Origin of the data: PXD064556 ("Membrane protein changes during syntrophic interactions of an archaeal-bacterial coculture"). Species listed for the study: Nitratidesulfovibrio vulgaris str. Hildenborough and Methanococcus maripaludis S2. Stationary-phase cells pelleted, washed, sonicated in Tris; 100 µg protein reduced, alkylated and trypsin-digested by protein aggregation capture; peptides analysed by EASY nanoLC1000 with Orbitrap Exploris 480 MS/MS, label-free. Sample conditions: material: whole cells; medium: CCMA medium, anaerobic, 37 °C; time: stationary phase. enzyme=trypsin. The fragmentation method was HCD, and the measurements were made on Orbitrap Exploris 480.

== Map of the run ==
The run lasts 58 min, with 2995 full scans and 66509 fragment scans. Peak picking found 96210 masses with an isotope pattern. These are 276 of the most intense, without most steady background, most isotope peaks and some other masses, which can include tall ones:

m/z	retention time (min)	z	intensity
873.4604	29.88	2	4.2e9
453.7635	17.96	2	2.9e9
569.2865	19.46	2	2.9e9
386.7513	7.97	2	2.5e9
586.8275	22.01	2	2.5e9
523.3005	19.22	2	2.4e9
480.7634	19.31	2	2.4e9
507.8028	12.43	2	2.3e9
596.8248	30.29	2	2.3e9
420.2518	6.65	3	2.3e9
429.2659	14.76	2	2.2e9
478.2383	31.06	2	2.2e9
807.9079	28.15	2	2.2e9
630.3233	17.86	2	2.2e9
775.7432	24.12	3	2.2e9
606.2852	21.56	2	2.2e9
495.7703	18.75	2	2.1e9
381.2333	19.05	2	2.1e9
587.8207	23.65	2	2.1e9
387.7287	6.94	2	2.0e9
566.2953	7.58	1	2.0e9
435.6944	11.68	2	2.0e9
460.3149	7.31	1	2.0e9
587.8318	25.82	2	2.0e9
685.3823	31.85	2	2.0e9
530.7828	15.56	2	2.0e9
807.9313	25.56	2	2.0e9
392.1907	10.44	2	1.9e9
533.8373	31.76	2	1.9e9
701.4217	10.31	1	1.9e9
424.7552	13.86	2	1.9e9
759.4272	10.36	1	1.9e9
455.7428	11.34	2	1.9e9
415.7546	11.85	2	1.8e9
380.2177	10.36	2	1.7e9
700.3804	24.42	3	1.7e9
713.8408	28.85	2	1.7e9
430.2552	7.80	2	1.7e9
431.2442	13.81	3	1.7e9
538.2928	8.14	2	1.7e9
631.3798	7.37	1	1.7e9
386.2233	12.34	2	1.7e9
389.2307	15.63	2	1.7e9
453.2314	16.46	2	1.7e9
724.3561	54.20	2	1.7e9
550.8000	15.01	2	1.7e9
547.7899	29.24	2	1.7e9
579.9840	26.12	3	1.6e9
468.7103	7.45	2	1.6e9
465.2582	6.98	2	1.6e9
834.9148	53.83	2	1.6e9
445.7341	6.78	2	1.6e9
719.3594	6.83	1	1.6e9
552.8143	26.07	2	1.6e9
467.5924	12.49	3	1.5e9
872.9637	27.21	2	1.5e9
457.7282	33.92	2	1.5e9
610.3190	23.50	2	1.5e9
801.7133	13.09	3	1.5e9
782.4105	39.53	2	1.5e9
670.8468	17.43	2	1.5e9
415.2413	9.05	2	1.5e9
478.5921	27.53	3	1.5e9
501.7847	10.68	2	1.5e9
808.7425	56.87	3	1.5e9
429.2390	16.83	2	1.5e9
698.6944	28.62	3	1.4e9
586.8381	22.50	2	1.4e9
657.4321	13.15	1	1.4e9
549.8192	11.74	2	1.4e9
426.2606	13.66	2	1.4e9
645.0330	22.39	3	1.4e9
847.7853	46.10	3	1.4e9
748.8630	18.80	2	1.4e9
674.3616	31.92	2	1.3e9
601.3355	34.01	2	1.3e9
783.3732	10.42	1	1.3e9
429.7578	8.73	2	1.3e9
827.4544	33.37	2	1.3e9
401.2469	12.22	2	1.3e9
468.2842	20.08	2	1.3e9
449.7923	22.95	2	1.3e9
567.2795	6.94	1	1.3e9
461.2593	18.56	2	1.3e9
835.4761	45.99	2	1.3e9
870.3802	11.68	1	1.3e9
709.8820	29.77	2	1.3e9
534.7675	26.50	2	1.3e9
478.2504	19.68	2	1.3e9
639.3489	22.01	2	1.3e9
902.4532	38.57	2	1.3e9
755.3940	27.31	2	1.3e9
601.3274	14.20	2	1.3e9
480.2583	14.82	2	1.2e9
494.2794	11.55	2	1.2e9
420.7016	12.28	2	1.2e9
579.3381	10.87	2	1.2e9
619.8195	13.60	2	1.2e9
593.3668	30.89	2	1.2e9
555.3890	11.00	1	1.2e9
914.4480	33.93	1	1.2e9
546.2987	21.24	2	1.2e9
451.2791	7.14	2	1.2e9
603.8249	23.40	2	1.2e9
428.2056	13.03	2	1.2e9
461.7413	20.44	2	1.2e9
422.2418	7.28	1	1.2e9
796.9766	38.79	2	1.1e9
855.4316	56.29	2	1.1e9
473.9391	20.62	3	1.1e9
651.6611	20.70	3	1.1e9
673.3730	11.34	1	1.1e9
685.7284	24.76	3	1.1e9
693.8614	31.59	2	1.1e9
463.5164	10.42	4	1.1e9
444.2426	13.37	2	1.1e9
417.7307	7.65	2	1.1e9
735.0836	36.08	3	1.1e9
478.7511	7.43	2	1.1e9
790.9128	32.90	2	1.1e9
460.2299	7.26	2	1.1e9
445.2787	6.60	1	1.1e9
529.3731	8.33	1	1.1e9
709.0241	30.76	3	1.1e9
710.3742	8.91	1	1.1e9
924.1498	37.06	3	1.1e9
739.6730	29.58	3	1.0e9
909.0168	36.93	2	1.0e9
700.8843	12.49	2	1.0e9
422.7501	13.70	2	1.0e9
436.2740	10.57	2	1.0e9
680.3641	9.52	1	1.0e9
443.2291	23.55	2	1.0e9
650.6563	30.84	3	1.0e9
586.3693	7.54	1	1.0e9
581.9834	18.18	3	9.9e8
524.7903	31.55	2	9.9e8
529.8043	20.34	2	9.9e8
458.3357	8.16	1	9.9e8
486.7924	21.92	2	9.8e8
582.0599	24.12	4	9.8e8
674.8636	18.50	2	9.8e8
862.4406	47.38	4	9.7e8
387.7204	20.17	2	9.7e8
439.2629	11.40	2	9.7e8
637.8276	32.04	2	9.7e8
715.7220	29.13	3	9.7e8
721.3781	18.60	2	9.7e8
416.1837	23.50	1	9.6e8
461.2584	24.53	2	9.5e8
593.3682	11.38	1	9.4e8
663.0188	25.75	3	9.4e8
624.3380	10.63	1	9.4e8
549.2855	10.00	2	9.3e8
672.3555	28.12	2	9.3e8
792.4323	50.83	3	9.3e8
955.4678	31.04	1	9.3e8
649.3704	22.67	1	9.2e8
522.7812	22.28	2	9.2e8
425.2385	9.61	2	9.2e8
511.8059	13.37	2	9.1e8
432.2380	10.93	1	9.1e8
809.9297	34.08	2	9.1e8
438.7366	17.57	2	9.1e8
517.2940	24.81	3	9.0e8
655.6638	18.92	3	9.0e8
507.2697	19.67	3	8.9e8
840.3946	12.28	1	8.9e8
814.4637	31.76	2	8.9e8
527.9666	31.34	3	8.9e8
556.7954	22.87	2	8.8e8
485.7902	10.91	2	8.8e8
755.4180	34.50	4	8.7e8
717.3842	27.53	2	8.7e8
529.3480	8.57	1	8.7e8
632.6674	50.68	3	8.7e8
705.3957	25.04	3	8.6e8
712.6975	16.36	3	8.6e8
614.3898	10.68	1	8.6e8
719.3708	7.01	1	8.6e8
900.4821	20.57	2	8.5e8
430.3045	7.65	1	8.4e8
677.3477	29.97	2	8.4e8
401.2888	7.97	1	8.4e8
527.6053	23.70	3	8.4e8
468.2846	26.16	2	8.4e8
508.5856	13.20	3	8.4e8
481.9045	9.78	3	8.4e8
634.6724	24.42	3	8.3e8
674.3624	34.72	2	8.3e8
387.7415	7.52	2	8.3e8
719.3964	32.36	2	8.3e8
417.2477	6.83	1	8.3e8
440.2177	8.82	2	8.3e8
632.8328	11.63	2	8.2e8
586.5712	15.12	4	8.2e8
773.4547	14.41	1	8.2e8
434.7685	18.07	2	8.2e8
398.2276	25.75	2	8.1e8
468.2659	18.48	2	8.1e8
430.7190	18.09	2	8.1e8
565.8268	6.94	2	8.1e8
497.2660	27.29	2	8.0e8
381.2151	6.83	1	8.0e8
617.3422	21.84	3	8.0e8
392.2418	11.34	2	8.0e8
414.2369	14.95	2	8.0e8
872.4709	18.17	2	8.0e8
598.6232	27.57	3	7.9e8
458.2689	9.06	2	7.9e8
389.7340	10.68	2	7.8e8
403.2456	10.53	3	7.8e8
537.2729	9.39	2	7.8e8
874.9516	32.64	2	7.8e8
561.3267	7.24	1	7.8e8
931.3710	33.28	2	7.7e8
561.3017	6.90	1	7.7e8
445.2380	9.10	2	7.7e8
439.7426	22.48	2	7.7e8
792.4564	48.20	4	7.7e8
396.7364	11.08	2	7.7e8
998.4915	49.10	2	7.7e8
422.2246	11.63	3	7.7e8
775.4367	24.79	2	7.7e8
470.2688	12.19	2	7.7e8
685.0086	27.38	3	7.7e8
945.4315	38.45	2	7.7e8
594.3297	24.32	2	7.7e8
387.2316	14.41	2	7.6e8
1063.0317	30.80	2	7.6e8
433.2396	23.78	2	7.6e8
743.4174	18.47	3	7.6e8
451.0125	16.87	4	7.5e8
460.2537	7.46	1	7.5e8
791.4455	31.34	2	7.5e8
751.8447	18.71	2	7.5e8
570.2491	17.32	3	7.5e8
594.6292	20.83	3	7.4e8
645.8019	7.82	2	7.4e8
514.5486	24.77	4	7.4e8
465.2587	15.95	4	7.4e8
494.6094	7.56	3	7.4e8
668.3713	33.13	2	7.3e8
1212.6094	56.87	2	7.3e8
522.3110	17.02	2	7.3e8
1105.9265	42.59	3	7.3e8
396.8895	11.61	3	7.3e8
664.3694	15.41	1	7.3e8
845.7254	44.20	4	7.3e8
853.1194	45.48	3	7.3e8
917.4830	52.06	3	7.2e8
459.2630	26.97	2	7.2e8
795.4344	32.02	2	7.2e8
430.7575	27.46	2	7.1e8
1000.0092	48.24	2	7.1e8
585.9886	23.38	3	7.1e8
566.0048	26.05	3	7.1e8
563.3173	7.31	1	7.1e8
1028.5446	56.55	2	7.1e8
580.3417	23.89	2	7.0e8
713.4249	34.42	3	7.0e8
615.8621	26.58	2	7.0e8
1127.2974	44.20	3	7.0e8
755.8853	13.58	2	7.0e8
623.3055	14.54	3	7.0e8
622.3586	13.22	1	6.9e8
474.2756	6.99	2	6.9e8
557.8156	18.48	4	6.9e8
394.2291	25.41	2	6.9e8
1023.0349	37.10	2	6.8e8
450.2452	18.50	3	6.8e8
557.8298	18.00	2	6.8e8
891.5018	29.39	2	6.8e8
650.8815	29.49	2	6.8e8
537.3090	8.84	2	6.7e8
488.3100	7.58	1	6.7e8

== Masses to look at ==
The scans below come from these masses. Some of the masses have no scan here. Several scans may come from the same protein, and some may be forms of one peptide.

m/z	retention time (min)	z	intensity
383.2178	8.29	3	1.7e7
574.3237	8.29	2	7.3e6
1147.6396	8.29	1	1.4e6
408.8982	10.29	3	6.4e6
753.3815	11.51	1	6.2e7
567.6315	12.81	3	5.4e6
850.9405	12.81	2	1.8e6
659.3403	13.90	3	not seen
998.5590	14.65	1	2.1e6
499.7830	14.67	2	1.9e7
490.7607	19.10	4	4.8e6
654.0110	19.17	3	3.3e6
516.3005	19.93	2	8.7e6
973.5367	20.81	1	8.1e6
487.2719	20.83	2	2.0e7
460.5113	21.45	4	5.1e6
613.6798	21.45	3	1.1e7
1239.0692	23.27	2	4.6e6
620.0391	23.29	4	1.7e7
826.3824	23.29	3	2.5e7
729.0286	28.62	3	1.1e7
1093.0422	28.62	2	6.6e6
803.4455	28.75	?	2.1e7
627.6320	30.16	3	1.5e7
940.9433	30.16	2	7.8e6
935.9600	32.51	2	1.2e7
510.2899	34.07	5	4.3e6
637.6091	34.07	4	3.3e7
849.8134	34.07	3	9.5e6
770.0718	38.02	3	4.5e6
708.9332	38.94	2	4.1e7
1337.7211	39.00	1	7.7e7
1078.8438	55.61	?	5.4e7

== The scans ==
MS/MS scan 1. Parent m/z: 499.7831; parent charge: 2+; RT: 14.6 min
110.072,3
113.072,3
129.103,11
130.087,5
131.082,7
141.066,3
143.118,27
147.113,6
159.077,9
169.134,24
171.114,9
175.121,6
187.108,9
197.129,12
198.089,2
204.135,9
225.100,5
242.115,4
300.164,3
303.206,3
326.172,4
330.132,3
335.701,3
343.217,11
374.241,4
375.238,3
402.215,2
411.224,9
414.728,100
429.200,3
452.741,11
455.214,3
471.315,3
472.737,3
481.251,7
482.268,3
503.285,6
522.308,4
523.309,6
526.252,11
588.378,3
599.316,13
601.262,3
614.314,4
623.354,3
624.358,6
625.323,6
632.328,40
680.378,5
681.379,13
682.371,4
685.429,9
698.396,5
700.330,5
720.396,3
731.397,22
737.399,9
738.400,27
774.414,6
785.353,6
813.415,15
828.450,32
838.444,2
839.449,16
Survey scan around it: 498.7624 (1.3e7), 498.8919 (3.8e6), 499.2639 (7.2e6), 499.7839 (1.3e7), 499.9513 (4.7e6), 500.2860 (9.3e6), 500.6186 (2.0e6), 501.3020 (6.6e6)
Peaks accounted for: {"147.113": "y1 +K", "204.135": "y2 +G", "303.206": "y3 +V", "374.241": "y4 +A", "503.285": "y5 +E", "632.328": "y6 +E", "731.397": "y7 +V", "828.450": "y8 +P", "414.728": "y8++", "171.114": "b2 +AV", "625.323": "b6", "129.103": "y1-H2O", "130.087": "y1-NH3", "187.108": "y2-NH3", "614.314": "y6-H2O", "143.118": "a2", "169.134": "int VP-CO", "197.129": "int VP", "326.172": "int PVE", "330.132": "int EEA", "429.200": "int VEEA", "455.214": "int PVEE", "526.252": "int PVEEA"}
Candidate sequences:
1. AVPVEEAVGK - almost certain, 99%
Apparently also in the isolation window: GTTGGTFTVR (2+, m/z 498.76): b2 159.077, y1 175.121, y3 375.238, y4 522.308, y5 623.354, y6 680.378, y7 737.399, y8 838.444

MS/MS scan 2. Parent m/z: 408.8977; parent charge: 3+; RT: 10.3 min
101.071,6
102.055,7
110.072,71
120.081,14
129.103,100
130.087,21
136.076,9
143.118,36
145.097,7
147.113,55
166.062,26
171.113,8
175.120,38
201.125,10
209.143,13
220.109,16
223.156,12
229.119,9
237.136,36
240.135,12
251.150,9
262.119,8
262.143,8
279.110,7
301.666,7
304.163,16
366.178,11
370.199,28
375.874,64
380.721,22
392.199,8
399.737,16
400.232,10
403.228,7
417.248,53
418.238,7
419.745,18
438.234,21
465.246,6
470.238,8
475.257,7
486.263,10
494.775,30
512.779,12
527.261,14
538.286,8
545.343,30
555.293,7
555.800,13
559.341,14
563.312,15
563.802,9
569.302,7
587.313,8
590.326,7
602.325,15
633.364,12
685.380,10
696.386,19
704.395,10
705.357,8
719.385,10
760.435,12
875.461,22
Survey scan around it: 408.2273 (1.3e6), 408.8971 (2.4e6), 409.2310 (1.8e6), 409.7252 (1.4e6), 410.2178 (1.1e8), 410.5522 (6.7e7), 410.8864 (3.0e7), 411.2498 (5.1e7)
Peaks accounted for: {"175.120": "y1 +R", "304.163": "y2 +E", "417.248": "y3 +L", "545.343": "y4 +K", "760.435": "y6 +SQ", "380.721": "y6++", "875.461": "y7 +D", "438.234": "y7++", "494.775": "y8++ +I", "563.312": "y9++ +H", "375.874": "y9+++", "237.136": "b2 +VH", "465.246": "b4 +ID", "486.263": "y8-NH3++", "209.143": "a2", "366.178": "int HID", "101.071": "immonium Q", "102.055": "immonium E", "110.072": "immonium H"}
Candidate sequences:
1. VHIDSQKLER - almost certain, 99%

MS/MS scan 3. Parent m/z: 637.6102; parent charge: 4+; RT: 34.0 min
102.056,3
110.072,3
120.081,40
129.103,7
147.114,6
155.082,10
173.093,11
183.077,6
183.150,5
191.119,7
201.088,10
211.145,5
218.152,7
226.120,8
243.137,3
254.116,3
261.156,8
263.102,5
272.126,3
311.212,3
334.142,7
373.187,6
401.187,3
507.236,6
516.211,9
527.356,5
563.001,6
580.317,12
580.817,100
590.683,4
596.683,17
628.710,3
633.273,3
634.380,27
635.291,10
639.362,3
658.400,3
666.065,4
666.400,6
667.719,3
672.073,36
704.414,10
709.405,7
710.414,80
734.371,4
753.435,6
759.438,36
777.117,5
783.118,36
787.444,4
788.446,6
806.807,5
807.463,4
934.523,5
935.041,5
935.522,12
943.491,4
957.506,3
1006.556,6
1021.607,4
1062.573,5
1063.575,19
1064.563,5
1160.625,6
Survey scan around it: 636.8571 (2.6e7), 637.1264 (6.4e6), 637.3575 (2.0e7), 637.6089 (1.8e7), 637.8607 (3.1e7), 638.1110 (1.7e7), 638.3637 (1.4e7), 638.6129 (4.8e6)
Peaks accounted for: {"147.114": "y1 +K", "261.156": "y3 +GG", "639.362": "y7", "709.405": "y14++", "563.001": "y16+++ +LR", "596.683": "y17+++ +T", "634.380": "y18+++ +L", "672.073": "y19+++ +L", "710.414": "y20+++ +D", "759.438": "y21+++ +F", "783.118": "y22+++ +A", "201.088": "b2 +EA", "272.126": "b3 +A", "129.103": "y1-H2O", "183.077": "b2-H2O", "254.116": "b3-H2O", "401.187": "b4-H2O", "516.211": "b5-H2O", "102.056": "a1", "173.093": "a2", "263.102": "int FD", "334.142": "int AFD", "110.072": "immonium H", "120.081": "immonium F"}
Candidate sequences:
1. EAAFDLLTLRPVTIRPDALGHGGK - almost certain, 99%
Apparently also in the isolation window: IPGAFEMPLVAK (2+, m/z 636.86): b2 211.145, y2 218.152, y5 527.356, y6 658.400, y7 787.444, y10 1062.573

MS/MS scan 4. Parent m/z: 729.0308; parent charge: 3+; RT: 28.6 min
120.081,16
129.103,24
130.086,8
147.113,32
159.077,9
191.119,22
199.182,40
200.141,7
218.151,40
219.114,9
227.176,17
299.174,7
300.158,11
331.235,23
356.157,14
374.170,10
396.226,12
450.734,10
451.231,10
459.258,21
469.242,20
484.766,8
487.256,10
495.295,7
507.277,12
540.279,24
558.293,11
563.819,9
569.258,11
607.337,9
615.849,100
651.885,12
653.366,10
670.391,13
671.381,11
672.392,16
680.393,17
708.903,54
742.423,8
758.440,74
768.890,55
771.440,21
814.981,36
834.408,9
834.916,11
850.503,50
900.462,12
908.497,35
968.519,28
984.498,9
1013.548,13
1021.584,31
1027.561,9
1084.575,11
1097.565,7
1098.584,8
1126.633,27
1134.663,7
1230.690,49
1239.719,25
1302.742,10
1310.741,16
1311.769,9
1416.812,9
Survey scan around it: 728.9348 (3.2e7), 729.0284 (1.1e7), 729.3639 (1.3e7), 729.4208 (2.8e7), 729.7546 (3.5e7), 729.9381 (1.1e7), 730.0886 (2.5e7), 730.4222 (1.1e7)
Peaks accounted for: {"147.113": "y1 +K", "742.423": "y7", "968.519": "y9 +PE", "484.766": "y9++", "1097.565": "y10 +E", "768.890": "y15++", "834.408": "y16++ +M", "219.114": "b2 +AF", "129.103": "y1-H2O", "130.086": "y1-NH3", "540.279": "y10-H2O++", "191.119": "a2", "120.081": "immonium F", "834.916": "y16++ iso1"}
Candidate sequences:
1. AFGELMPGDGIEPEGPVREGK - highly likely, 90%
Apparently also in the isolation window: ILPGDRVEFVLAK (2+, m/z 728.93): y2 218.151, b2 227.176, y3 331.235, b9 1027.561, b10 1126.633, y11 1230.690, b11 1239.719

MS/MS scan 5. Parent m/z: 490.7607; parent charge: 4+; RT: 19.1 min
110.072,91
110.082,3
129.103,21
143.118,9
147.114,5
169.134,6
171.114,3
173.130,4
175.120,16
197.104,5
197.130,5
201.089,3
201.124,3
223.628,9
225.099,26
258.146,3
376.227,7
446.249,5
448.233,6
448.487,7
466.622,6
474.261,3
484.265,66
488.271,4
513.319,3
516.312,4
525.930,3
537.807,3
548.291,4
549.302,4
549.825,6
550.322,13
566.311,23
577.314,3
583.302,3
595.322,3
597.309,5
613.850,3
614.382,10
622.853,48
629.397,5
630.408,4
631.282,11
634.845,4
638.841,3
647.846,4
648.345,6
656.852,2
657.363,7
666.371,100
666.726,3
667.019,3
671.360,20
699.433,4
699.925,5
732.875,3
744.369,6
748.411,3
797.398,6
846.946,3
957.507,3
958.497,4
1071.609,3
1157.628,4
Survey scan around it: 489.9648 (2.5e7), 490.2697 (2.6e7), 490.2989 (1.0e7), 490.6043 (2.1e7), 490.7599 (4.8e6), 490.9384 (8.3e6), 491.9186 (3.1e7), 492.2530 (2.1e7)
Peaks accounted for: {"175.120": "y1 +R", "583.302": "y10++", "732.875": "y13++ +EAV", "797.398": "y14++ +E", "597.309": "y16+++ +PV", "448.233": "y16++++", "171.114": "b2 +AV", "143.118": "a2", "110.072": "immonium H", "448.487": "y16++++ iso1"}
Candidate sequences:
1. AVPVEEAVGKHALHDMTR - highly likely, 90%

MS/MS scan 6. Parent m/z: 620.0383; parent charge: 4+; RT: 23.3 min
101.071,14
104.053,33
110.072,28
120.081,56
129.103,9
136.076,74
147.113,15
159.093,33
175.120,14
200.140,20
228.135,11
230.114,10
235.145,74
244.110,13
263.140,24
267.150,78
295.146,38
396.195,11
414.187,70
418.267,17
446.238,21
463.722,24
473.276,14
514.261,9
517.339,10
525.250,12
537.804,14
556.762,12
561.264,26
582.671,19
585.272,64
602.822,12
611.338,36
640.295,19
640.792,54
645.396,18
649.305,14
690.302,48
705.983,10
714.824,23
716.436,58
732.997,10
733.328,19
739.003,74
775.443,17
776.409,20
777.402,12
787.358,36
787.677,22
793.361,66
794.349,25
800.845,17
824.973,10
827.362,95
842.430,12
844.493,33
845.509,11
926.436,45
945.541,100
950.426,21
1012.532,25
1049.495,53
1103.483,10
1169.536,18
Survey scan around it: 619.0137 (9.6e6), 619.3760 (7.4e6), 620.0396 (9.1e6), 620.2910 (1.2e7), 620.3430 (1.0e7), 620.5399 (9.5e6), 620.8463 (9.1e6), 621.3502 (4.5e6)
Peaks accounted for: {"175.120": "y1 +R", "446.238": "y4 +EAA", "561.264": "y5 +D", "690.302": "y6 +E", "827.362": "y7 +H", "414.187": "y7++", "926.436": "y8 +V", "463.722": "y8++", "556.762": "y9++ +W", "1169.536": "y10 +G", "585.272": "y10++", "649.305": "y11++ +Q", "714.824": "y12++ +M", "800.845": "y14++ +GD", "705.983": "y18+++", "739.003": "y19+++ +V", "793.361": "y20+++ +Y", "263.140": "b2 +VY", "1049.495": "b9", "525.250": "b9++", "640.295": "y11-H2O++", "640.792": "y11-NH3++", "950.426": "b16-NH3++", "235.145": "a2", "244.110": "int GW", "514.261": "int VREE", "101.071": "immonium Q", "104.053": "immonium M", "110.072": "immonium H", "136.076": "immonium Y", "159.093": "immonium W"}
Candidate sequences:
1. VYVREETGDMQGWVHEDEAAR - almost certain, 99%
Apparently also in the isolation window: FFTQAQVTAVK (2+, m/z 620.34): y1 147.113, b2 295.146, b3 396.195, y4 418.267, y5 517.339, y6 645.396, y7 716.436, y8 844.493, y9 945.541

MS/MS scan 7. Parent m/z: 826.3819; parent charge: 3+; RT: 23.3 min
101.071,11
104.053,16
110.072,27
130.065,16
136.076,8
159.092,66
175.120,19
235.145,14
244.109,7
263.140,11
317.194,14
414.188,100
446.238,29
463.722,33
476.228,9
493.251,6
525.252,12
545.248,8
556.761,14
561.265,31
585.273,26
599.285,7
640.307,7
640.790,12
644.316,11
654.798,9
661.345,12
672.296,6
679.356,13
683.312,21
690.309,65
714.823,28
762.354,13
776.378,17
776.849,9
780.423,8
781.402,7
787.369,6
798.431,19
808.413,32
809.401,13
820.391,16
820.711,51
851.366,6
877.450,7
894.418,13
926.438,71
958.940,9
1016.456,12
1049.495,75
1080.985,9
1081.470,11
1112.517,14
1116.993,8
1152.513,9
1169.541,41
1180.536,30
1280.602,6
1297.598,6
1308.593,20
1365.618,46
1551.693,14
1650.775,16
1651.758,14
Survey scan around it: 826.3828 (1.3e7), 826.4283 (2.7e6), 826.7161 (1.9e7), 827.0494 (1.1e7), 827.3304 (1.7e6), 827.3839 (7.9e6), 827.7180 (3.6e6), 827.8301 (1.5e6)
The same neutral mass as scan 6, at another charge and at about the same time. Shared peaks include scan 6's y6, y7++, y8, y8++, y9++, y10, y10++ and y12++.
Peaks accounted for: {"175.120": "y1 +R", "317.194": "y3 +AA", "446.238": "y4 +E", "561.265": "y5 +D", "690.309": "y6 +E", "414.188": "y7++ +H", "926.438": "y8 +V", "463.722": "y8++", "1112.517": "y9 +W", "556.761": "y9++", "1169.541": "y10 +G", "585.273": "y10++", "1297.598": "y11 +Q", "714.823": "y12++ +M", "851.366": "y15++ +TGD", "263.140": "b2 +VY", "877.450": "b7", "1049.495": "b9 +GD", "525.252": "b9++", "1180.536": "b10 +M", "1308.593": "b11 +Q", "654.798": "b11++", "1365.618": "b12 +G", "683.312": "b12++", "1551.693": "b13 +W", "1650.775": "b14 +V", "894.418": "b15++ +H", "958.940": "b16++ +E", "1016.456": "b17++ +D", "672.296": "y6-H2O", "1152.513": "y10-NH3", "640.790": "y11-NH3++", "235.145": "a2", "1280.602": "a11", "820.711": "precursor-NH3+++", "244.109": "int GW", "101.071": "immonium Q", "104.053": "immonium M", "110.072": "immonium H", "136.076": "immonium Y", "159.092": "immonium W"}
Candidate sequences:
1. VYVREETGDMQGWVHEDEAAR - almost certain, 99%

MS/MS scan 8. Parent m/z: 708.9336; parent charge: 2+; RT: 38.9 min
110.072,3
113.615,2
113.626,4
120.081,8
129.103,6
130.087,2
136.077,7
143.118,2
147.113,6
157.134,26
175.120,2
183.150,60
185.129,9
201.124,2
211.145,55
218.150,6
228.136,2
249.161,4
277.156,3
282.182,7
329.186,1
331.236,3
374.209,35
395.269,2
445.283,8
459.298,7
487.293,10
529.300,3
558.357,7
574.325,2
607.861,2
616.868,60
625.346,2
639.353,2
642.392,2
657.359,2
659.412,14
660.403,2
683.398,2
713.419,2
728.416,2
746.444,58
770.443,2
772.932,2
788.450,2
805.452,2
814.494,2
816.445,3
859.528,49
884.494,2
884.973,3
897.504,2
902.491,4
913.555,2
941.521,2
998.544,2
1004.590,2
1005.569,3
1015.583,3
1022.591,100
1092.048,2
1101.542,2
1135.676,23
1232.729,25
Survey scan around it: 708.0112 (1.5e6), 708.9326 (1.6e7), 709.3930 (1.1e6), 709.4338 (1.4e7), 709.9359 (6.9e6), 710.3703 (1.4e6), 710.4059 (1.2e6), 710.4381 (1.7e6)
Peaks accounted for: {"147.113": "y1 +K", "218.150": "y2 +A", "331.236": "y3 +L", "445.283": "y4 +N", "659.412": "y6 +TL", "746.444": "y7 +S", "859.528": "y8 +L", "1022.591": "y9 +Y", "1135.676": "y10 +L", "1232.729": "y11 +P", "616.868": "y11++", "185.129": "b2 +AI", "282.182": "b3 +P", "395.269": "b4 +L", "129.103": "y1-H2O", "130.087": "y1-NH3", "201.124": "y2-NH3", "1004.590": "y9-H2O", "1005.569": "y9-NH3", "607.861": "y11-H2O++", "157.134": "a2", "183.150": "int IP-CO", "211.145": "int IP", "228.136": "int LN", "249.161": "int LY-CO", "277.156": "int LY", "329.186": "int TLN", "374.209": "int PLY", "487.293": "int IPLY", "574.325": "int PLYLS", "136.077": "immonium Y"}
Candidate sequences:
1. AIPLYLSTLNLAK - almost certain, 99%

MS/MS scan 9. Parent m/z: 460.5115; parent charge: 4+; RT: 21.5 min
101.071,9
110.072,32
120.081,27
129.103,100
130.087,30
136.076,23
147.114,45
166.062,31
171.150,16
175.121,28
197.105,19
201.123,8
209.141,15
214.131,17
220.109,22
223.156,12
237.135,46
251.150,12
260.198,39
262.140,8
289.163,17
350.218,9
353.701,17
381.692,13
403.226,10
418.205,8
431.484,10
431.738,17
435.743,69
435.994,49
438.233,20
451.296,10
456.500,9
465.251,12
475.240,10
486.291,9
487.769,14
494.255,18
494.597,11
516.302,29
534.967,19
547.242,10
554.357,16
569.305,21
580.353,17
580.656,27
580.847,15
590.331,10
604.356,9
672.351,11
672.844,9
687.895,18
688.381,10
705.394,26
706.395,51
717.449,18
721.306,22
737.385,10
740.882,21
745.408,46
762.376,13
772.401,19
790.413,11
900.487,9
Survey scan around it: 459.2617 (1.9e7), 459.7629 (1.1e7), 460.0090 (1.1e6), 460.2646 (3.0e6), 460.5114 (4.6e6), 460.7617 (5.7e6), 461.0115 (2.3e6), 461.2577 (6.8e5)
Against scan 2, the neutral mass is about 614.35 Da heavier. The peaks in common include scan 2's b2 and b4. Shifted by that mass, divided by the ion's charge: that scan's y6++ to 687.895 (y11++ here), y7++ to 745.408 (y12++ here), y9+++ to 580.656 (y14+++ here).
Peaks accounted for: {"147.114": "y1 +K", "260.198": "y2 +I", "486.291": "y4 +PE", "516.302": "y8++", "580.353": "y9++ +K", "687.895": "y11++ +SQ", "745.408": "y12++ +D", "534.967": "y13+++ +I", "580.656": "y14+++ +H", "435.743": "y14++++", "237.135": "b2 +VH", "350.218": "b3 +I", "465.251": "b4 +D", "790.413": "b13++", "129.103": "y1-H2O", "130.087": "y1-NH3", "900.487": "y7-H2O", "209.141": "a2", "101.071": "immonium Q", "110.072": "immonium H", "120.081": "immonium F", "435.994": "y14++++ iso1"}
Candidate sequences:
1. VHIDSQKLERFPEIK - almost certain, 99%

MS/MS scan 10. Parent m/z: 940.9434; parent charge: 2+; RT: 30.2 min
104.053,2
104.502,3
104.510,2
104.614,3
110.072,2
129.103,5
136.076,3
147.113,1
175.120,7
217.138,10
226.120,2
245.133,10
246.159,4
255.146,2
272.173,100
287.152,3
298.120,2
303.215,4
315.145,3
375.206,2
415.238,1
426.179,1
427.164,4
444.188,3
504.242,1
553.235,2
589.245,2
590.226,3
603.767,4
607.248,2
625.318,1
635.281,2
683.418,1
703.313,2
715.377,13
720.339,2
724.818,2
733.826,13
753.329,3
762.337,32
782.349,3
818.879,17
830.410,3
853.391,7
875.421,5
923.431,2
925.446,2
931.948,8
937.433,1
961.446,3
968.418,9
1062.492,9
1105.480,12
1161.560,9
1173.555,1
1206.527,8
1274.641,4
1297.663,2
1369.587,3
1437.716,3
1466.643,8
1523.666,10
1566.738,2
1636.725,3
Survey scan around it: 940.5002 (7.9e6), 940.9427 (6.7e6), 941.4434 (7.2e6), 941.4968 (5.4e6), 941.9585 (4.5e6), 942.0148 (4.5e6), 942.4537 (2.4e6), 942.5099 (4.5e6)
Peaks accounted for: {"175.120": "y1 +R", "246.159": "y2 +A", "504.242": "y4 +EE", "635.281": "y5 +M", "782.349": "y6 +F", "853.391": "y7 +A", "968.418": "y8 +D", "1105.480": "y9 +H", "1206.527": "y10 +T", "603.767": "y10++", "1369.587": "y11 +Y", "1466.643": "y12 +P", "733.826": "y12++", "1523.666": "y13 +G", "762.337": "y13++", "818.879": "y14++ +I", "875.421": "y15++ +L", "245.133": "b2 +ML", "415.238": "b4 +IG", "724.818": "y12-H2O++", "753.329": "y13-H2O++", "217.138": "a2", "104.053": "immonium M", "110.072": "immonium H", "136.076": "immonium Y"}
Candidate sequences:
1. MLIGPYTHDAFMEEAR - almost certain, 99%

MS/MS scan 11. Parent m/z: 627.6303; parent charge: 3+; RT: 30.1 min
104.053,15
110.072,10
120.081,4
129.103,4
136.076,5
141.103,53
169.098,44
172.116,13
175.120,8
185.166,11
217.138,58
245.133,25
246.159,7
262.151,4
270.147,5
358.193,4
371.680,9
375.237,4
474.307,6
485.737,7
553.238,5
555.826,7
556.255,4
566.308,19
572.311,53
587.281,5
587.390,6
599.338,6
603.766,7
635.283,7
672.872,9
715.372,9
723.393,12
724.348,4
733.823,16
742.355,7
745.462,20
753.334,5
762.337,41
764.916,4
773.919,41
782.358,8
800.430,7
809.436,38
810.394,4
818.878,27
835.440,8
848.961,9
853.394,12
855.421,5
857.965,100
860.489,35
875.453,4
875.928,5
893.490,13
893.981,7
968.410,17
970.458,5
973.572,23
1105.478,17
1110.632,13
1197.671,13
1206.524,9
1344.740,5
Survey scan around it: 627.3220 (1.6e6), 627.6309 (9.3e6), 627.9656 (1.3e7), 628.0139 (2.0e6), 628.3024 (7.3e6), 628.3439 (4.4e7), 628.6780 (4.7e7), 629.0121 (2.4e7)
Same neutral mass as scan 10, at another charge and at about the same time. Shared peaks include scan 10's y7, y8, y9, y10, y10++, y12++, y13++ and y14++.
Peaks accounted for: {"175.120": "y1 +R", "246.159": "y2 +A", "635.283": "y5 +MEE", "782.358": "y6 +F", "853.394": "y7 +A", "968.410": "y8 +D", "1105.478": "y9 +H", "553.238": "y9++", "1206.524": "y10 +T", "603.766": "y10++", "733.823": "y12++ +PY", "762.337": "y13++ +G", "818.878": "y14++ +I", "245.133": "b2 +ML", "753.334": "y13-H2O++", "217.138": "a2", "104.053": "immonium M", "110.072": "immonium H", "120.081": "immonium F", "136.076": "immonium Y"}
Candidate sequences:
1. MLIGPYTHDAFMEEAR - almost certain, 99%

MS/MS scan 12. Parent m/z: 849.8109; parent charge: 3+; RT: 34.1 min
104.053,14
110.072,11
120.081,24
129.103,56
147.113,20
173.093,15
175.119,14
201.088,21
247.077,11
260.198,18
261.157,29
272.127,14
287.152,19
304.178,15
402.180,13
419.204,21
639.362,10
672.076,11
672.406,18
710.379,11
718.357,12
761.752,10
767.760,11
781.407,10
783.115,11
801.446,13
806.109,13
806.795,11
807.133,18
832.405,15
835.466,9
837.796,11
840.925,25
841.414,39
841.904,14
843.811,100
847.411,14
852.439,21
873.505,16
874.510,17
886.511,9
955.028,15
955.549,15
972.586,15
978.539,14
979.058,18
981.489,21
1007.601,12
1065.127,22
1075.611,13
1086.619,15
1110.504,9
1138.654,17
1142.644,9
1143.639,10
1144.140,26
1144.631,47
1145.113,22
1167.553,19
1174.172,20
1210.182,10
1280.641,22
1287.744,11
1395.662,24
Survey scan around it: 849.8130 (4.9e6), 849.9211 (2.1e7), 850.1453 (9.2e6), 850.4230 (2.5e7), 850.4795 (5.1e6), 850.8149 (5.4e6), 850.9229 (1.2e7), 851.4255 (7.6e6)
Same neutral mass as scan 3, at another charge and at about the same time. Shared peaks include that scan's b2, b3, y1, y3, y7 and y22+++.
Peaks accounted for: {"147.113": "y1 +K", "261.157": "y3 +GG", "639.362": "y7", "1007.601": "y19++", "1065.127": "y20++ +D", "1138.654": "y21++ +F", "1174.172": "y22++ +A", "783.115": "y22+++", "806.795": "y23+++ +A", "201.088": "b2 +EA", "272.127": "b3 +A", "955.028": "b17++", "1075.611": "b20++ +ALG", "1144.140": "b21++ +H", "129.103": "y1-H2O", "173.093": "a2", "843.811": "precursor-H2O+++", "110.072": "immonium H", "120.081": "immonium F", "807.133": "y23+++ iso1"}
Candidate sequences:
1. EAAFDLLTLRPVTIRPDALGHGGK - highly likely, 90%

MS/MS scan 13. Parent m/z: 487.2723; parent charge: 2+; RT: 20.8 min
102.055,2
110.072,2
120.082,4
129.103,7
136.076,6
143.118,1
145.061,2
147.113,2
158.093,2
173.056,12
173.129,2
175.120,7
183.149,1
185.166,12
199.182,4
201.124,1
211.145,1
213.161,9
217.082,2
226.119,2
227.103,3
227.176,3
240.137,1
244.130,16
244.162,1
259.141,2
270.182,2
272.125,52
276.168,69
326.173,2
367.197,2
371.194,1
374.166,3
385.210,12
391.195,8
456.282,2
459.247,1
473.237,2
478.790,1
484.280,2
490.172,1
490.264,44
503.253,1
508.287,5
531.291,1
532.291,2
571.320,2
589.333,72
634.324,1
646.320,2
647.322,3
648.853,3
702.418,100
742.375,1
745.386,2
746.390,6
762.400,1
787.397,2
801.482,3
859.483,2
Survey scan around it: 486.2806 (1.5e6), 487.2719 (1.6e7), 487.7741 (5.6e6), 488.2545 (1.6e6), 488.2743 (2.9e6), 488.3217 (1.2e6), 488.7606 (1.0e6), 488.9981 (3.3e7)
Peaks accounted for: {"175.120": "y1 +R", "276.168": "y2 +T", "391.195": "y3 +D", "490.264": "y4 +V", "589.333": "y5 +V", "702.418": "y6 +L", "801.482": "y7 +V", "173.056": "b2 +DG", "272.125": "b3 +V", "385.210": "b4 +L", "484.280": "b5 +V", "158.093": "y1-NH3", "259.141": "y2-NH3", "374.166": "y3-NH3", "473.237": "y4-NH3", "571.320": "y5-H2O", "367.197": "b4-H2O", "145.061": "a2", "244.130": "a3", "456.282": "a5", "185.166": "int VL-CO", "213.161": "int VL", "217.082": "int DT", "270.182": "int GVL"}
Candidate sequences:
1. DGVLVVDTR - almost certain, 99%

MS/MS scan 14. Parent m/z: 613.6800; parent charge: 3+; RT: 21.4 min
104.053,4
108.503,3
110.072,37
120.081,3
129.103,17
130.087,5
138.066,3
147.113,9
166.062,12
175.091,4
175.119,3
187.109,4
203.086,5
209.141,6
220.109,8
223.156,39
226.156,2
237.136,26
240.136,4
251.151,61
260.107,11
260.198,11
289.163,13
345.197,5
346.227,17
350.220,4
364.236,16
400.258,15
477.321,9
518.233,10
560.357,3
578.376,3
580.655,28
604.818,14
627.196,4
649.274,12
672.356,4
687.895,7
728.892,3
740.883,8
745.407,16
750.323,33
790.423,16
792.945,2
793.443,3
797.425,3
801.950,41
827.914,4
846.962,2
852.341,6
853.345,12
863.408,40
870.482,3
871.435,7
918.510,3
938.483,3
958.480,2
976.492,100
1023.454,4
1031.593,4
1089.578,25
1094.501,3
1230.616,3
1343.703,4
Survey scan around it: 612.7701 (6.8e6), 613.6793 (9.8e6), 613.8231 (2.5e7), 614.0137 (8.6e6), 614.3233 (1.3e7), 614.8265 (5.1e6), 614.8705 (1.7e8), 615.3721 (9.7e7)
The same neutral mass as scan 9, in a different charge state and at about the same time. Recurring here: that scan's b2, b3, b13++, y1, y2, y11++, y12++ and y14+++.
Peaks accounted for: {"147.113": "y1 +K", "260.198": "y2 +I", "918.510": "y7", "1031.593": "y8 +L", "687.895": "y11++ +SQK", "745.407": "y12++ +D", "801.950": "y13++ +I", "870.482": "y14++ +H", "580.655": "y14+++", "237.136": "b2 +VH", "350.220": "b3 +I", "790.423": "b13++", "846.962": "b14++ +I", "129.103": "y1-H2O", "130.087": "y1-NH3", "792.945": "y13-H2O++", "793.443": "y13-NH3++", "209.141": "a2", "110.072": "immonium H", "120.081": "immonium F"}
Candidate sequences:
1. VHIDSQKLERFPEIK - almost certain, 99%
Apparently also in the isolation window: HLLLTMGGDGGR (2+, m/z 613.82): y1 175.119, b2 251.151, y3 289.163, b3 364.236, b4 477.321, y6 518.233, y7 649.274, y8 750.323, y9 863.408, b9 938.483, y10 976.492, y11 1089.578

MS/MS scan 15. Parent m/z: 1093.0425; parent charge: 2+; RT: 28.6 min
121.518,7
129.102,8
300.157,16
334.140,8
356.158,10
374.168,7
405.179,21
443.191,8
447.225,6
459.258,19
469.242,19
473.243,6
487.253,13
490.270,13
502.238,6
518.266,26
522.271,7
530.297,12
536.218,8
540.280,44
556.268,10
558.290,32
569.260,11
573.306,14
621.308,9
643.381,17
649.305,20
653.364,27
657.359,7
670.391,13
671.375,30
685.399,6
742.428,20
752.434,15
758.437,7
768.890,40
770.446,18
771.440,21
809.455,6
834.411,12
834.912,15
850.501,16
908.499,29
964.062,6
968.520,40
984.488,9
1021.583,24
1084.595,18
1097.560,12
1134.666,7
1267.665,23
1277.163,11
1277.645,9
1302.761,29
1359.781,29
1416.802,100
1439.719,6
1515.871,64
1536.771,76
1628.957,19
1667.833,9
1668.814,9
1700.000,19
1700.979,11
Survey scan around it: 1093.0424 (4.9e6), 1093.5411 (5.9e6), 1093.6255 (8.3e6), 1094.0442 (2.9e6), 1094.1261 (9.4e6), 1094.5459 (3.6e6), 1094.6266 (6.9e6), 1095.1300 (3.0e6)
Same neutral mass as scan 4, at another charge and at about the same time. Recurring here: scan 4's y7, y9, y10, y15++ and y16++.
Peaks accounted for: {"685.399": "y6", "742.428": "y7 +G", "968.520": "y9 +PE", "1097.560": "y10 +E", "1267.665": "y12 +GI", "1439.719": "y14 +GD", "1536.771": "y15 +P", "768.890": "y15++", "834.411": "y16++ +M", "405.179": "b4", "518.266": "b5 +L", "649.305": "b6 +M", "129.102": "y1-H2O", "540.280": "y10-H2O++", "490.270": "a5", "621.308": "a6", "300.157": "int GEL", "334.140": "int FGE", "447.225": "int FGEL", "569.260": "int PGDGIE", "834.912": "y16++ iso1"}
Candidate sequences:
1. AFGELMPGDGIEPEGPVREGK - highly likely, 90%
Apparently also in the isolation window: TGTGGIAIVGGPAIIHTGGGPALAK (2+, m/z 1093.63): b5 374.168, b6 487.253, b7 558.290, y8 670.391, b8 671.375, b9 770.446, y9 771.440, y10 908.499, y11 1021.583, y12 1134.666, y14 1302.761, y15 1359.781, y16 1416.802, y17 1515.871, y18 1628.957, y19 1700.000

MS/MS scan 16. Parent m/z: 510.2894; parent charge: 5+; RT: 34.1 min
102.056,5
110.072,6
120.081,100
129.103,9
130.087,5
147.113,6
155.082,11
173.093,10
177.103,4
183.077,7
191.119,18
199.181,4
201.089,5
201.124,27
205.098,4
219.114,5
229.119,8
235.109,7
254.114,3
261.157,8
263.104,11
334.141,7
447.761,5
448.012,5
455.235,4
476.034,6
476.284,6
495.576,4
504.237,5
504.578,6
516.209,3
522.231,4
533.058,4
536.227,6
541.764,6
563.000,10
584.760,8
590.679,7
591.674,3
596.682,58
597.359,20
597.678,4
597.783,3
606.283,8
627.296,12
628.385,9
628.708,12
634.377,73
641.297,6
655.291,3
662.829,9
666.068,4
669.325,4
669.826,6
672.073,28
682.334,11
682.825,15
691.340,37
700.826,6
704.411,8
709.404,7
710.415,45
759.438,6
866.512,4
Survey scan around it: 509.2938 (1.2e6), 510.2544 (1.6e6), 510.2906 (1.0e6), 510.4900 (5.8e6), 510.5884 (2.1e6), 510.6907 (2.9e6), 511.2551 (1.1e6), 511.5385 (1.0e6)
The same neutral mass as scan 12, in a different charge state and at about the same time. The peaks in common include scan 12's b2, y1 and y3.
Peaks accounted for: {"147.113": "y1 +K", "261.157": "y3 +GG", "455.235": "y5 +GH", "709.404": "y14++", "563.000": "y16+++ +LR", "596.682": "y17+++ +T", "634.377": "y18+++ +L", "672.073": "y19+++ +L", "710.415": "y20+++ +D", "759.438": "y21+++ +F", "201.089": "b2 +EA", "129.103": "y1-H2O", "130.087": "y1-NH3", "183.077": "b2-H2O", "254.114": "b3-H2O", "516.209": "b5-H2O", "102.056": "a1", "173.093": "a2", "191.119": "int AF-CO", "201.124": "int VT", "219.114": "int AF", "229.119": "int DL", "235.109": "int FD-CO", "263.104": "int FD", "334.141": "int AFD", "110.072": "immonium H", "120.081": "immonium F"}
Candidate sequences:
1. EAAFDLLTLRPVTIRPDALGHGGK - highly likely, 90%

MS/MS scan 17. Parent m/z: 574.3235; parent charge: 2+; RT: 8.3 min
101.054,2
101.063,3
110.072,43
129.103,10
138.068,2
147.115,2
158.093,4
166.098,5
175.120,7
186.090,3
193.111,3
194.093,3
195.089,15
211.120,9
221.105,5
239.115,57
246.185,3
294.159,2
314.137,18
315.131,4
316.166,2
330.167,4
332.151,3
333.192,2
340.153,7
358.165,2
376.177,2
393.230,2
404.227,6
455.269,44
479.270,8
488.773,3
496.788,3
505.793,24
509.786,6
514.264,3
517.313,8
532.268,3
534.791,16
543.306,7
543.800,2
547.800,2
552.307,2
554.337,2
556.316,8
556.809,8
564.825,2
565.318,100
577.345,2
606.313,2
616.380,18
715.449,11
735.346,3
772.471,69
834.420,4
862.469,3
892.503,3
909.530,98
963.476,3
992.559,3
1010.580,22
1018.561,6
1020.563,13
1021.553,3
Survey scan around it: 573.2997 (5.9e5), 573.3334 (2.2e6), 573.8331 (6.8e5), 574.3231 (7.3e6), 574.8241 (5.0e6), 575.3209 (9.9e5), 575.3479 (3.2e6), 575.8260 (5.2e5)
Peaks accounted for: {"175.120": "y1 +R", "333.192": "y3 +GT", "404.227": "y4 +A", "517.313": "y5 +L", "616.380": "y6 +V", "715.449": "y7 +V", "772.471": "y8 +G", "909.530": "y9 +H", "455.269": "y9++", "1010.580": "y10 +T", "505.793": "y10++", "239.115": "b2 +HT", "376.177": "b3 +H", "532.268": "b5 +GV", "158.093": "y1-NH3", "892.503": "y9-NH3", "992.559": "y10-H2O", "496.788": "y10-H2O++", "221.105": "b2-H2O", "358.165": "b3-H2O", "211.120": "a2", "565.318": "precursor-H2O++", "195.089": "int HG", "294.159": "int HGV", "110.072": "immonium H"}
Candidate sequences:
1. HTHGVVLAGTR - almost certain, 99%

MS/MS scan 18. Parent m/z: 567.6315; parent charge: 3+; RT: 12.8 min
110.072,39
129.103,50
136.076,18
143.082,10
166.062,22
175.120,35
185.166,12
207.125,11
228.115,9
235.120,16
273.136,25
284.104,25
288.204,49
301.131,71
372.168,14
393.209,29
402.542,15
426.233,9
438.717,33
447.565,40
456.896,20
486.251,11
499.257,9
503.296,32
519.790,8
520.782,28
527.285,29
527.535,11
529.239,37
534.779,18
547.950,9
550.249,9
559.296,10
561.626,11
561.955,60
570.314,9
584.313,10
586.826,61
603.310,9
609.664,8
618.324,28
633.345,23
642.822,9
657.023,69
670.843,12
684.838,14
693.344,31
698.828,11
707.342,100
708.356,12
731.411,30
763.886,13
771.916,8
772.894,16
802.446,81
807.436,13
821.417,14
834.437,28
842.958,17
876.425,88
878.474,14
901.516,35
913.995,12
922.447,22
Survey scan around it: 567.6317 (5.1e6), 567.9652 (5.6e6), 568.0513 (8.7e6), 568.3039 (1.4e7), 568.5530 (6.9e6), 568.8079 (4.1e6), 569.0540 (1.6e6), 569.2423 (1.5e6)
Peaks accounted for: {"175.120": "y1 +R", "288.204": "y2 +I", "586.826": "y9++", "772.894": "y12++ +EQD", "529.239": "b4", "642.822": "b10++", "707.342": "b11++ +E", "763.886": "b12++ +I", "698.828": "b11-NH3++", "561.626": "precursor-H2O+++", "561.955": "precursor-NH3+++", "499.257": "int LQQE"}
Candidate sequences:
1. REQDTERLQQEIR - almost certain, 99%

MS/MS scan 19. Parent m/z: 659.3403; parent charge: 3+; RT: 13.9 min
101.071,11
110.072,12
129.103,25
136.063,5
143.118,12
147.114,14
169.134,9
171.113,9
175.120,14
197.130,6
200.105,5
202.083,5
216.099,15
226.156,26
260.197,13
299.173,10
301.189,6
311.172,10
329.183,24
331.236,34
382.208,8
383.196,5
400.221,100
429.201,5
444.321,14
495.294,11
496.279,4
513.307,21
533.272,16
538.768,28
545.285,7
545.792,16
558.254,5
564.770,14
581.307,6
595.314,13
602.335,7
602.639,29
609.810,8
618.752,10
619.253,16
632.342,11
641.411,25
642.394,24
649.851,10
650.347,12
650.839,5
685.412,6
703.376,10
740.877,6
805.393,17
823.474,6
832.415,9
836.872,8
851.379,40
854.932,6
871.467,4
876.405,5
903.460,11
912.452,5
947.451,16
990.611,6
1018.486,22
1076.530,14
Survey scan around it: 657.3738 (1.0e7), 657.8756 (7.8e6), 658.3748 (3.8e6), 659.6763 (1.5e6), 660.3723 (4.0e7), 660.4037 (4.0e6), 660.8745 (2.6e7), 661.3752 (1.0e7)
Against scan 5, this peptide measures about 15.99 Da heavier. The peaks in common include scan 5's b2 and y1. Moved by the same mass, divided by the ion's charge: that scan's y13++ to 740.877, y14++ to 805.393, y16+++ to 602.639.
Peaks accounted for: {"175.120": "y1 +R", "740.877": "y13++", "805.393": "y14++ +E", "854.932": "y15++ +V", "903.460": "y16++ +P", "602.639": "y16+++", "171.113": "b2 +AV", "496.279": "b5 +PVE", "143.118": "a2", "110.072": "immonium H"}
Candidate sequences:
1. AVPVEEAVGKHALHDM[Oxidation]TR - highly likely, 90%
Apparently also in the isolation window: VAQADEAVSVGDR (2+, m/z 658.83): b3 299.173, y5 533.272, y6 632.342, y7 703.376, y8 832.415, y9 947.451, y10 1018.486

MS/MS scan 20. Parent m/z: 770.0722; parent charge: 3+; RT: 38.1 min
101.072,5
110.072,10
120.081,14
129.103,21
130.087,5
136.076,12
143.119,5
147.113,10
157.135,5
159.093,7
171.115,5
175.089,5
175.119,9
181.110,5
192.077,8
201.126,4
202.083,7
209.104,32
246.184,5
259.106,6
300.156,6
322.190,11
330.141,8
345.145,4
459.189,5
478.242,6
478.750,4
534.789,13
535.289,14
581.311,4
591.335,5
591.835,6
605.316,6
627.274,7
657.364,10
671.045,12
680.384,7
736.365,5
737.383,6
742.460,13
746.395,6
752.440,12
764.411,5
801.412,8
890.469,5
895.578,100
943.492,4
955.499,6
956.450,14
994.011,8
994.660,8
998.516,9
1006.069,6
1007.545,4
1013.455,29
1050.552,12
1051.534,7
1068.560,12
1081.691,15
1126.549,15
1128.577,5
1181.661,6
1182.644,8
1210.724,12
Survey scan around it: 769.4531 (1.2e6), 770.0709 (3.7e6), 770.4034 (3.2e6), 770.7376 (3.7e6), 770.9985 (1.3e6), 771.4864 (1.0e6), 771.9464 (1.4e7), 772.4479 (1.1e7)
Peaks accounted for: {"175.119": "y1 +R", "605.316": "y5", "736.365": "y6 +M", "956.450": "y8 +GY", "1013.455": "y9 +G", "1126.549": "y10 +I", "801.412": "b7", "955.499": "b9 +PG", "478.242": "b9++", "1068.560": "b10 +L", "534.789": "b10++", "1181.661": "b11 +I", "591.335": "b11++", "1050.552": "b10-H2O", "1051.534": "b10-NH3", "110.072": "immonium H", "120.081": "immonium F", "136.076": "immonium Y", "535.289": "b10++ iso1", "591.835": "b11++ iso1"}
Candidate sequences:
1. KFHGYPAPGLIIGGYMVEMAR selected as M+1 - highly likely, 90%

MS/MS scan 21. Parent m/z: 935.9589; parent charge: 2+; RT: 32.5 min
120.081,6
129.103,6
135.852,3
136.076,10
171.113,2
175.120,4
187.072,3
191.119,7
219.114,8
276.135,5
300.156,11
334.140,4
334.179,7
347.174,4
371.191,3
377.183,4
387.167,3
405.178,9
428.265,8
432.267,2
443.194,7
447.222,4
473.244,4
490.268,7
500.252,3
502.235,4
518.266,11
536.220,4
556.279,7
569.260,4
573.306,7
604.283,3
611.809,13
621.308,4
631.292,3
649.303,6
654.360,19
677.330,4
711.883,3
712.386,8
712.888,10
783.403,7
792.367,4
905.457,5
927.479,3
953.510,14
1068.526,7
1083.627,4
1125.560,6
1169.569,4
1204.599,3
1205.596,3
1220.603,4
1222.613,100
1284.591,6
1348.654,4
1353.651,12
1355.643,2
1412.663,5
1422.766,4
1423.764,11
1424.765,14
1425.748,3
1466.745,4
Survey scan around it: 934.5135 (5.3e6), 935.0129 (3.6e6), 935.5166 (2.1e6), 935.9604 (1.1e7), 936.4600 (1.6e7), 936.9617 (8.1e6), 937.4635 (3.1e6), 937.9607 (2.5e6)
Relative to scan 15, this peptide measures about 314.17 Da lighter. Shared peaks include that scan's b4, b5 and b6. Moved by the same mass: that scan's y7 to 428.265 (y4 here), y9 to 654.360 (y6 here), y10 to 783.403 (y7 here), y12 to 953.510 (y9 here), y14 to 1125.560 (y11 here).
Peaks accounted for: {"175.120": "y1 +R", "428.265": "y4 +GPV", "654.360": "y6 +PE", "783.403": "y7 +E", "953.510": "y9 +GI", "1125.560": "y11 +GD", "1222.613": "y12 +P", "611.809": "y12++", "1353.651": "y13 +M", "677.330": "y13++", "1466.745": "y14 +L", "219.114": "b2 +AF", "276.135": "b3 +G", "405.178": "b4 +E", "518.266": "b5 +L", "649.303": "b6 +M", "1204.599": "y12-H2O", "1205.596": "y12-NH3", "387.167": "b4-H2O", "500.252": "b5-H2O", "631.292": "b6-H2O", "191.119": "a2", "377.183": "a4", "490.268": "a5", "621.308": "a6", "171.113": "int GI", "187.072": "int GE", "300.156": "int GEL", "334.140": "int FGE", "569.260": "int PGDGIE", "120.081": "immonium F"}
Candidate sequences:
1. AFGELMPGDGIEPEGPVR - almost certain, 99%
Apparently also in the isolation window: AFAGLQDTYLNM[Oxidation]VGEAR (2+, m/z 936.46): b4 347.174, y7 792.367, y8 905.457, y9 1068.526, y10 1169.569, y11 1284.591

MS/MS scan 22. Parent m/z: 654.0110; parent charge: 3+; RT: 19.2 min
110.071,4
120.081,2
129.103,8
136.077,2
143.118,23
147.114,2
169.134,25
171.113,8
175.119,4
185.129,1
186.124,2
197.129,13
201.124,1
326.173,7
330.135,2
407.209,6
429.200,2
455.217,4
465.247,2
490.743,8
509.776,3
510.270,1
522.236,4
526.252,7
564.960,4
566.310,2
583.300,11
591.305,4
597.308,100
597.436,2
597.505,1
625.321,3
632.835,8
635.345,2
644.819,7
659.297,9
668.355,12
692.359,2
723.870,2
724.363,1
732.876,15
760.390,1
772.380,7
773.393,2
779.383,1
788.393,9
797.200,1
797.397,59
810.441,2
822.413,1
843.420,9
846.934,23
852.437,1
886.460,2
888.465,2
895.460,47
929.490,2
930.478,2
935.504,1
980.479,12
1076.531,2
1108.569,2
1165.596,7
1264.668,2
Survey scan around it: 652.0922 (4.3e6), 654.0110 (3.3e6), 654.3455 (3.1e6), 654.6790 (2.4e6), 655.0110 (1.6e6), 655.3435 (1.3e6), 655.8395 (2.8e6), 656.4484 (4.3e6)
The same neutral mass as scan 5, at another charge and at about the same time. Shared peaks include scan 5's b2, y1, y10++, y13++, y14++ and y16+++.
Peaks accounted for: {"175.119": "y1 +R", "407.209": "y3 +MT", "522.236": "y4 +D", "659.297": "y5 +H", "772.380": "y6 +L", "843.420": "y7 +A", "980.479": "y8 +H", "490.743": "y8++", "1108.569": "y9 +K", "1165.596": "y10 +G", "583.300": "y10++", "1264.668": "y11 +V", "632.835": "y11++", "668.355": "y12++ +A", "732.876": "y13++ +E", "797.397": "y14++ +E", "846.934": "y15++ +V", "564.960": "y15+++", "895.460": "y16++ +P", "597.308": "y16+++", "171.113": "b2 +AV", "625.321": "b6", "723.870": "y13-H2O++", "724.363": "y13-NH3++", "788.393": "y14-H2O++", "886.460": "y16-H2O++", "143.118": "a2", "169.134": "int VP-CO", "185.129": "int AL", "186.124": "int GK", "197.129": "int VP", "326.173": "int PVE", "429.200": "int VEEA", "455.217": "int PVEE", "526.252": "int PVEEA", "110.071": "immonium H"}
Candidate sequences:
1. AVPVEEAVGKHALHDMTR - almost certain, 99%

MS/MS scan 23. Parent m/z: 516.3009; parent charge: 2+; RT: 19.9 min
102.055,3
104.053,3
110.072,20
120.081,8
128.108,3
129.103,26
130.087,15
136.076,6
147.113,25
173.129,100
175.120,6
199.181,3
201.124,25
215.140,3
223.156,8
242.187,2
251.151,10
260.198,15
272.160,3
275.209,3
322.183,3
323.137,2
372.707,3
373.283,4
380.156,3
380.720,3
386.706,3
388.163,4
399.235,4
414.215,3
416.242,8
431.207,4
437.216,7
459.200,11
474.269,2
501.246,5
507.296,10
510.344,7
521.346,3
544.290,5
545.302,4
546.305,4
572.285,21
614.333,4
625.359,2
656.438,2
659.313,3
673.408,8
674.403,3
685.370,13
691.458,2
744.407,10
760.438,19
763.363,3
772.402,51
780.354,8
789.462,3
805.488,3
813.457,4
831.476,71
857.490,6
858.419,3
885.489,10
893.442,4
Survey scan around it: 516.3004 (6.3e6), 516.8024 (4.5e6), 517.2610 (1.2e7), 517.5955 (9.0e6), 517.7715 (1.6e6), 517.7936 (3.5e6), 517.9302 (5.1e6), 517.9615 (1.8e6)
Relative to scan 9, the neutral mass is about 807.43 Da lighter. Shared peaks include that scan's y1 and y2. Shifted by that mass, divided by the ion's charge: that scan's b13++ to 386.706 (b6++ here).
Peaks accounted for: {"147.113": "y1 +K", "260.198": "y2 +I", "789.462": "y6", "399.235": "b3 +LER", "546.305": "b4 +F", "322.183": "b5++ +P", "772.402": "b6 +E", "386.706": "b6++", "885.489": "b7 +I", "129.103": "y1-H2O", "130.087": "y1-NH3", "242.187": "y2-H2O", "215.140": "a2", "744.407": "a6", "857.490": "a7", "507.296": "precursor-H2O++", "102.055": "immonium E", "120.081": "immonium F"}
Candidate sequences:
1. LERFPEIK - almost certain, 99%

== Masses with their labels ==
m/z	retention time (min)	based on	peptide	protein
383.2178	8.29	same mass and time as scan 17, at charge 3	HTHGVVLAGTR	Tungsten formylmethanofuran dehydrogenase family protein/molybdopterin binding protein (Q72FN8)
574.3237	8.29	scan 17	HTHGVVLAGTR	Tungsten formylmethanofuran dehydrogenase family protein/molybdopterin binding protein (Q72FN8)
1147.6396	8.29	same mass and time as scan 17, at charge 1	HTHGVVLAGTR	Tungsten formylmethanofuran dehydrogenase family protein/molybdopterin binding protein (Q72FN8)
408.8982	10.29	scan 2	VHIDSQKLER	Tungsten formylmethanofuran dehydrogenase family protein/molybdopterin binding protein (Q72FN8)
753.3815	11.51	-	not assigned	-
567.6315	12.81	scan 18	REQDTERLQQEIR	Tungsten formylmethanofuran dehydrogenase family protein/molybdopterin binding protein (Q72FN8)
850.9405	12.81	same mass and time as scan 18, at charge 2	REQDTERLQQEIR	Tungsten formylmethanofuran dehydrogenase family protein/molybdopterin binding protein (Q72FN8)
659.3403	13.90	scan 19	AVPVEEAVGKHALHDM[Oxidation]TR	Tungsten formylmethanofuran dehydrogenase family protein/molybdopterin binding protein (Q72FN8)
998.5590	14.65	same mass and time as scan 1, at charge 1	AVPVEEAVGK	Tungsten formylmethanofuran dehydrogenase family protein/molybdopterin binding protein (Q72FN8)
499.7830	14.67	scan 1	AVPVEEAVGK	Tungsten formylmethanofuran dehydrogenase family protein/molybdopterin binding protein (Q72FN8)
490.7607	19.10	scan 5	AVPVEEAVGKHALHDMTR	Tungsten formylmethanofuran dehydrogenase family protein/molybdopterin binding protein (Q72FN8)
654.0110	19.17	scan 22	AVPVEEAVGKHALHDMTR	Tungsten formylmethanofuran dehydrogenase family protein/molybdopterin binding protein (Q72FN8)
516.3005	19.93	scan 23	LERFPEIK	Tungsten formylmethanofuran dehydrogenase family protein/molybdopterin binding protein (Q72FN8)
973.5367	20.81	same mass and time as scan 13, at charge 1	DGVLVVDTR	Tungsten formylmethanofuran dehydrogenase family protein/molybdopterin binding protein (Q72FN8)
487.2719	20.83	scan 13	DGVLVVDTR	Tungsten formylmethanofuran dehydrogenase family protein/molybdopterin binding protein (Q72FN8)
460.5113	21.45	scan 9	VHIDSQKLERFPEIK	Tungsten formylmethanofuran dehydrogenase family protein/molybdopterin binding protein (Q72FN8)
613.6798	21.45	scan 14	VHIDSQKLERFPEIK	Tungsten formylmethanofuran dehydrogenase family protein/molybdopterin binding protein (Q72FN8)
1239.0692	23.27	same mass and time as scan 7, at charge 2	VYVREETGDMQGWVHEDEAAR	Tungsten formylmethanofuran dehydrogenase family protein/molybdopterin binding protein (Q72FN8)
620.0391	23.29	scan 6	VYVREETGDMQGWVHEDEAAR	Tungsten formylmethanofuran dehydrogenase family protein/molybdopterin binding protein (Q72FN8)
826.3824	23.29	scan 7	VYVREETGDMQGWVHEDEAAR	Tungsten formylmethanofuran dehydrogenase family protein/molybdopterin binding protein (Q72FN8)
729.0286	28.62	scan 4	AFGELMPGDGIEPEGPVREGK	Tungsten formylmethanofuran dehydrogenase family protein/molybdopterin binding protein (Q72FN8)
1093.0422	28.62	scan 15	AFGELMPGDGIEPEGPVREGK	Tungsten formylmethanofuran dehydrogenase family protein/molybdopterin binding protein (Q72FN8)
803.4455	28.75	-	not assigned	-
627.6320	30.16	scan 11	MLIGPYTHDAFMEEAR	Tungsten formylmethanofuran dehydrogenase family protein/molybdopterin binding protein (Q72FN8)
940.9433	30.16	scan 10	MLIGPYTHDAFMEEAR	Tungsten formylmethanofuran dehydrogenase family protein/molybdopterin binding protein (Q72FN8)
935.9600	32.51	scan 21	AFGELMPGDGIEPEGPVR	Tungsten formylmethanofuran dehydrogenase family protein/molybdopterin binding protein (Q72FN8)
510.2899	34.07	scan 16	EAAFDLLTLRPVTIRPDALGHGGK	Tungsten formylmethanofuran dehydrogenase family protein/molybdopterin binding protein (Q72FN8)
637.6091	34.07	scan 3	EAAFDLLTLRPVTIRPDALGHGGK	Tungsten formylmethanofuran dehydrogenase family protein/molybdopterin binding protein (Q72FN8)
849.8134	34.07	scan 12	EAAFDLLTLRPVTIRPDALGHGGK	Tungsten formylmethanofuran dehydrogenase family protein/molybdopterin binding protein (Q72FN8)
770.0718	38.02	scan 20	KFHGYPAPGLIIGGYMVEMAR selected as M+1	Tungsten formylmethanofuran dehydrogenase family protein/molybdopterin binding protein (Q72FN8)
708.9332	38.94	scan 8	AIPLYLSTLNLAK	Tungsten formylmethanofuran dehydrogenase family protein/molybdopterin binding protein (Q72FN8)
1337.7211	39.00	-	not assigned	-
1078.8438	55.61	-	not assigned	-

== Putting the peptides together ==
- Scans 1, 2, 3, 4, 5, 6, 7, 8, 9, 10, 11, 12, 13, 14, 15, 16, 17, 18, 19, 20, 21, 22 and 23: 15 peptides of Tungsten formylmethanofuran dehydrogenase family protein/molybdopterin binding protein (DVU_0175, Q72FN8, Nitratidesulfovibrio vulgaris). These scans cover residues 1-37, 96-110, 120-156, 203-220, 253-294, 302-310, 327-337 and 343-355 of its 543 residues.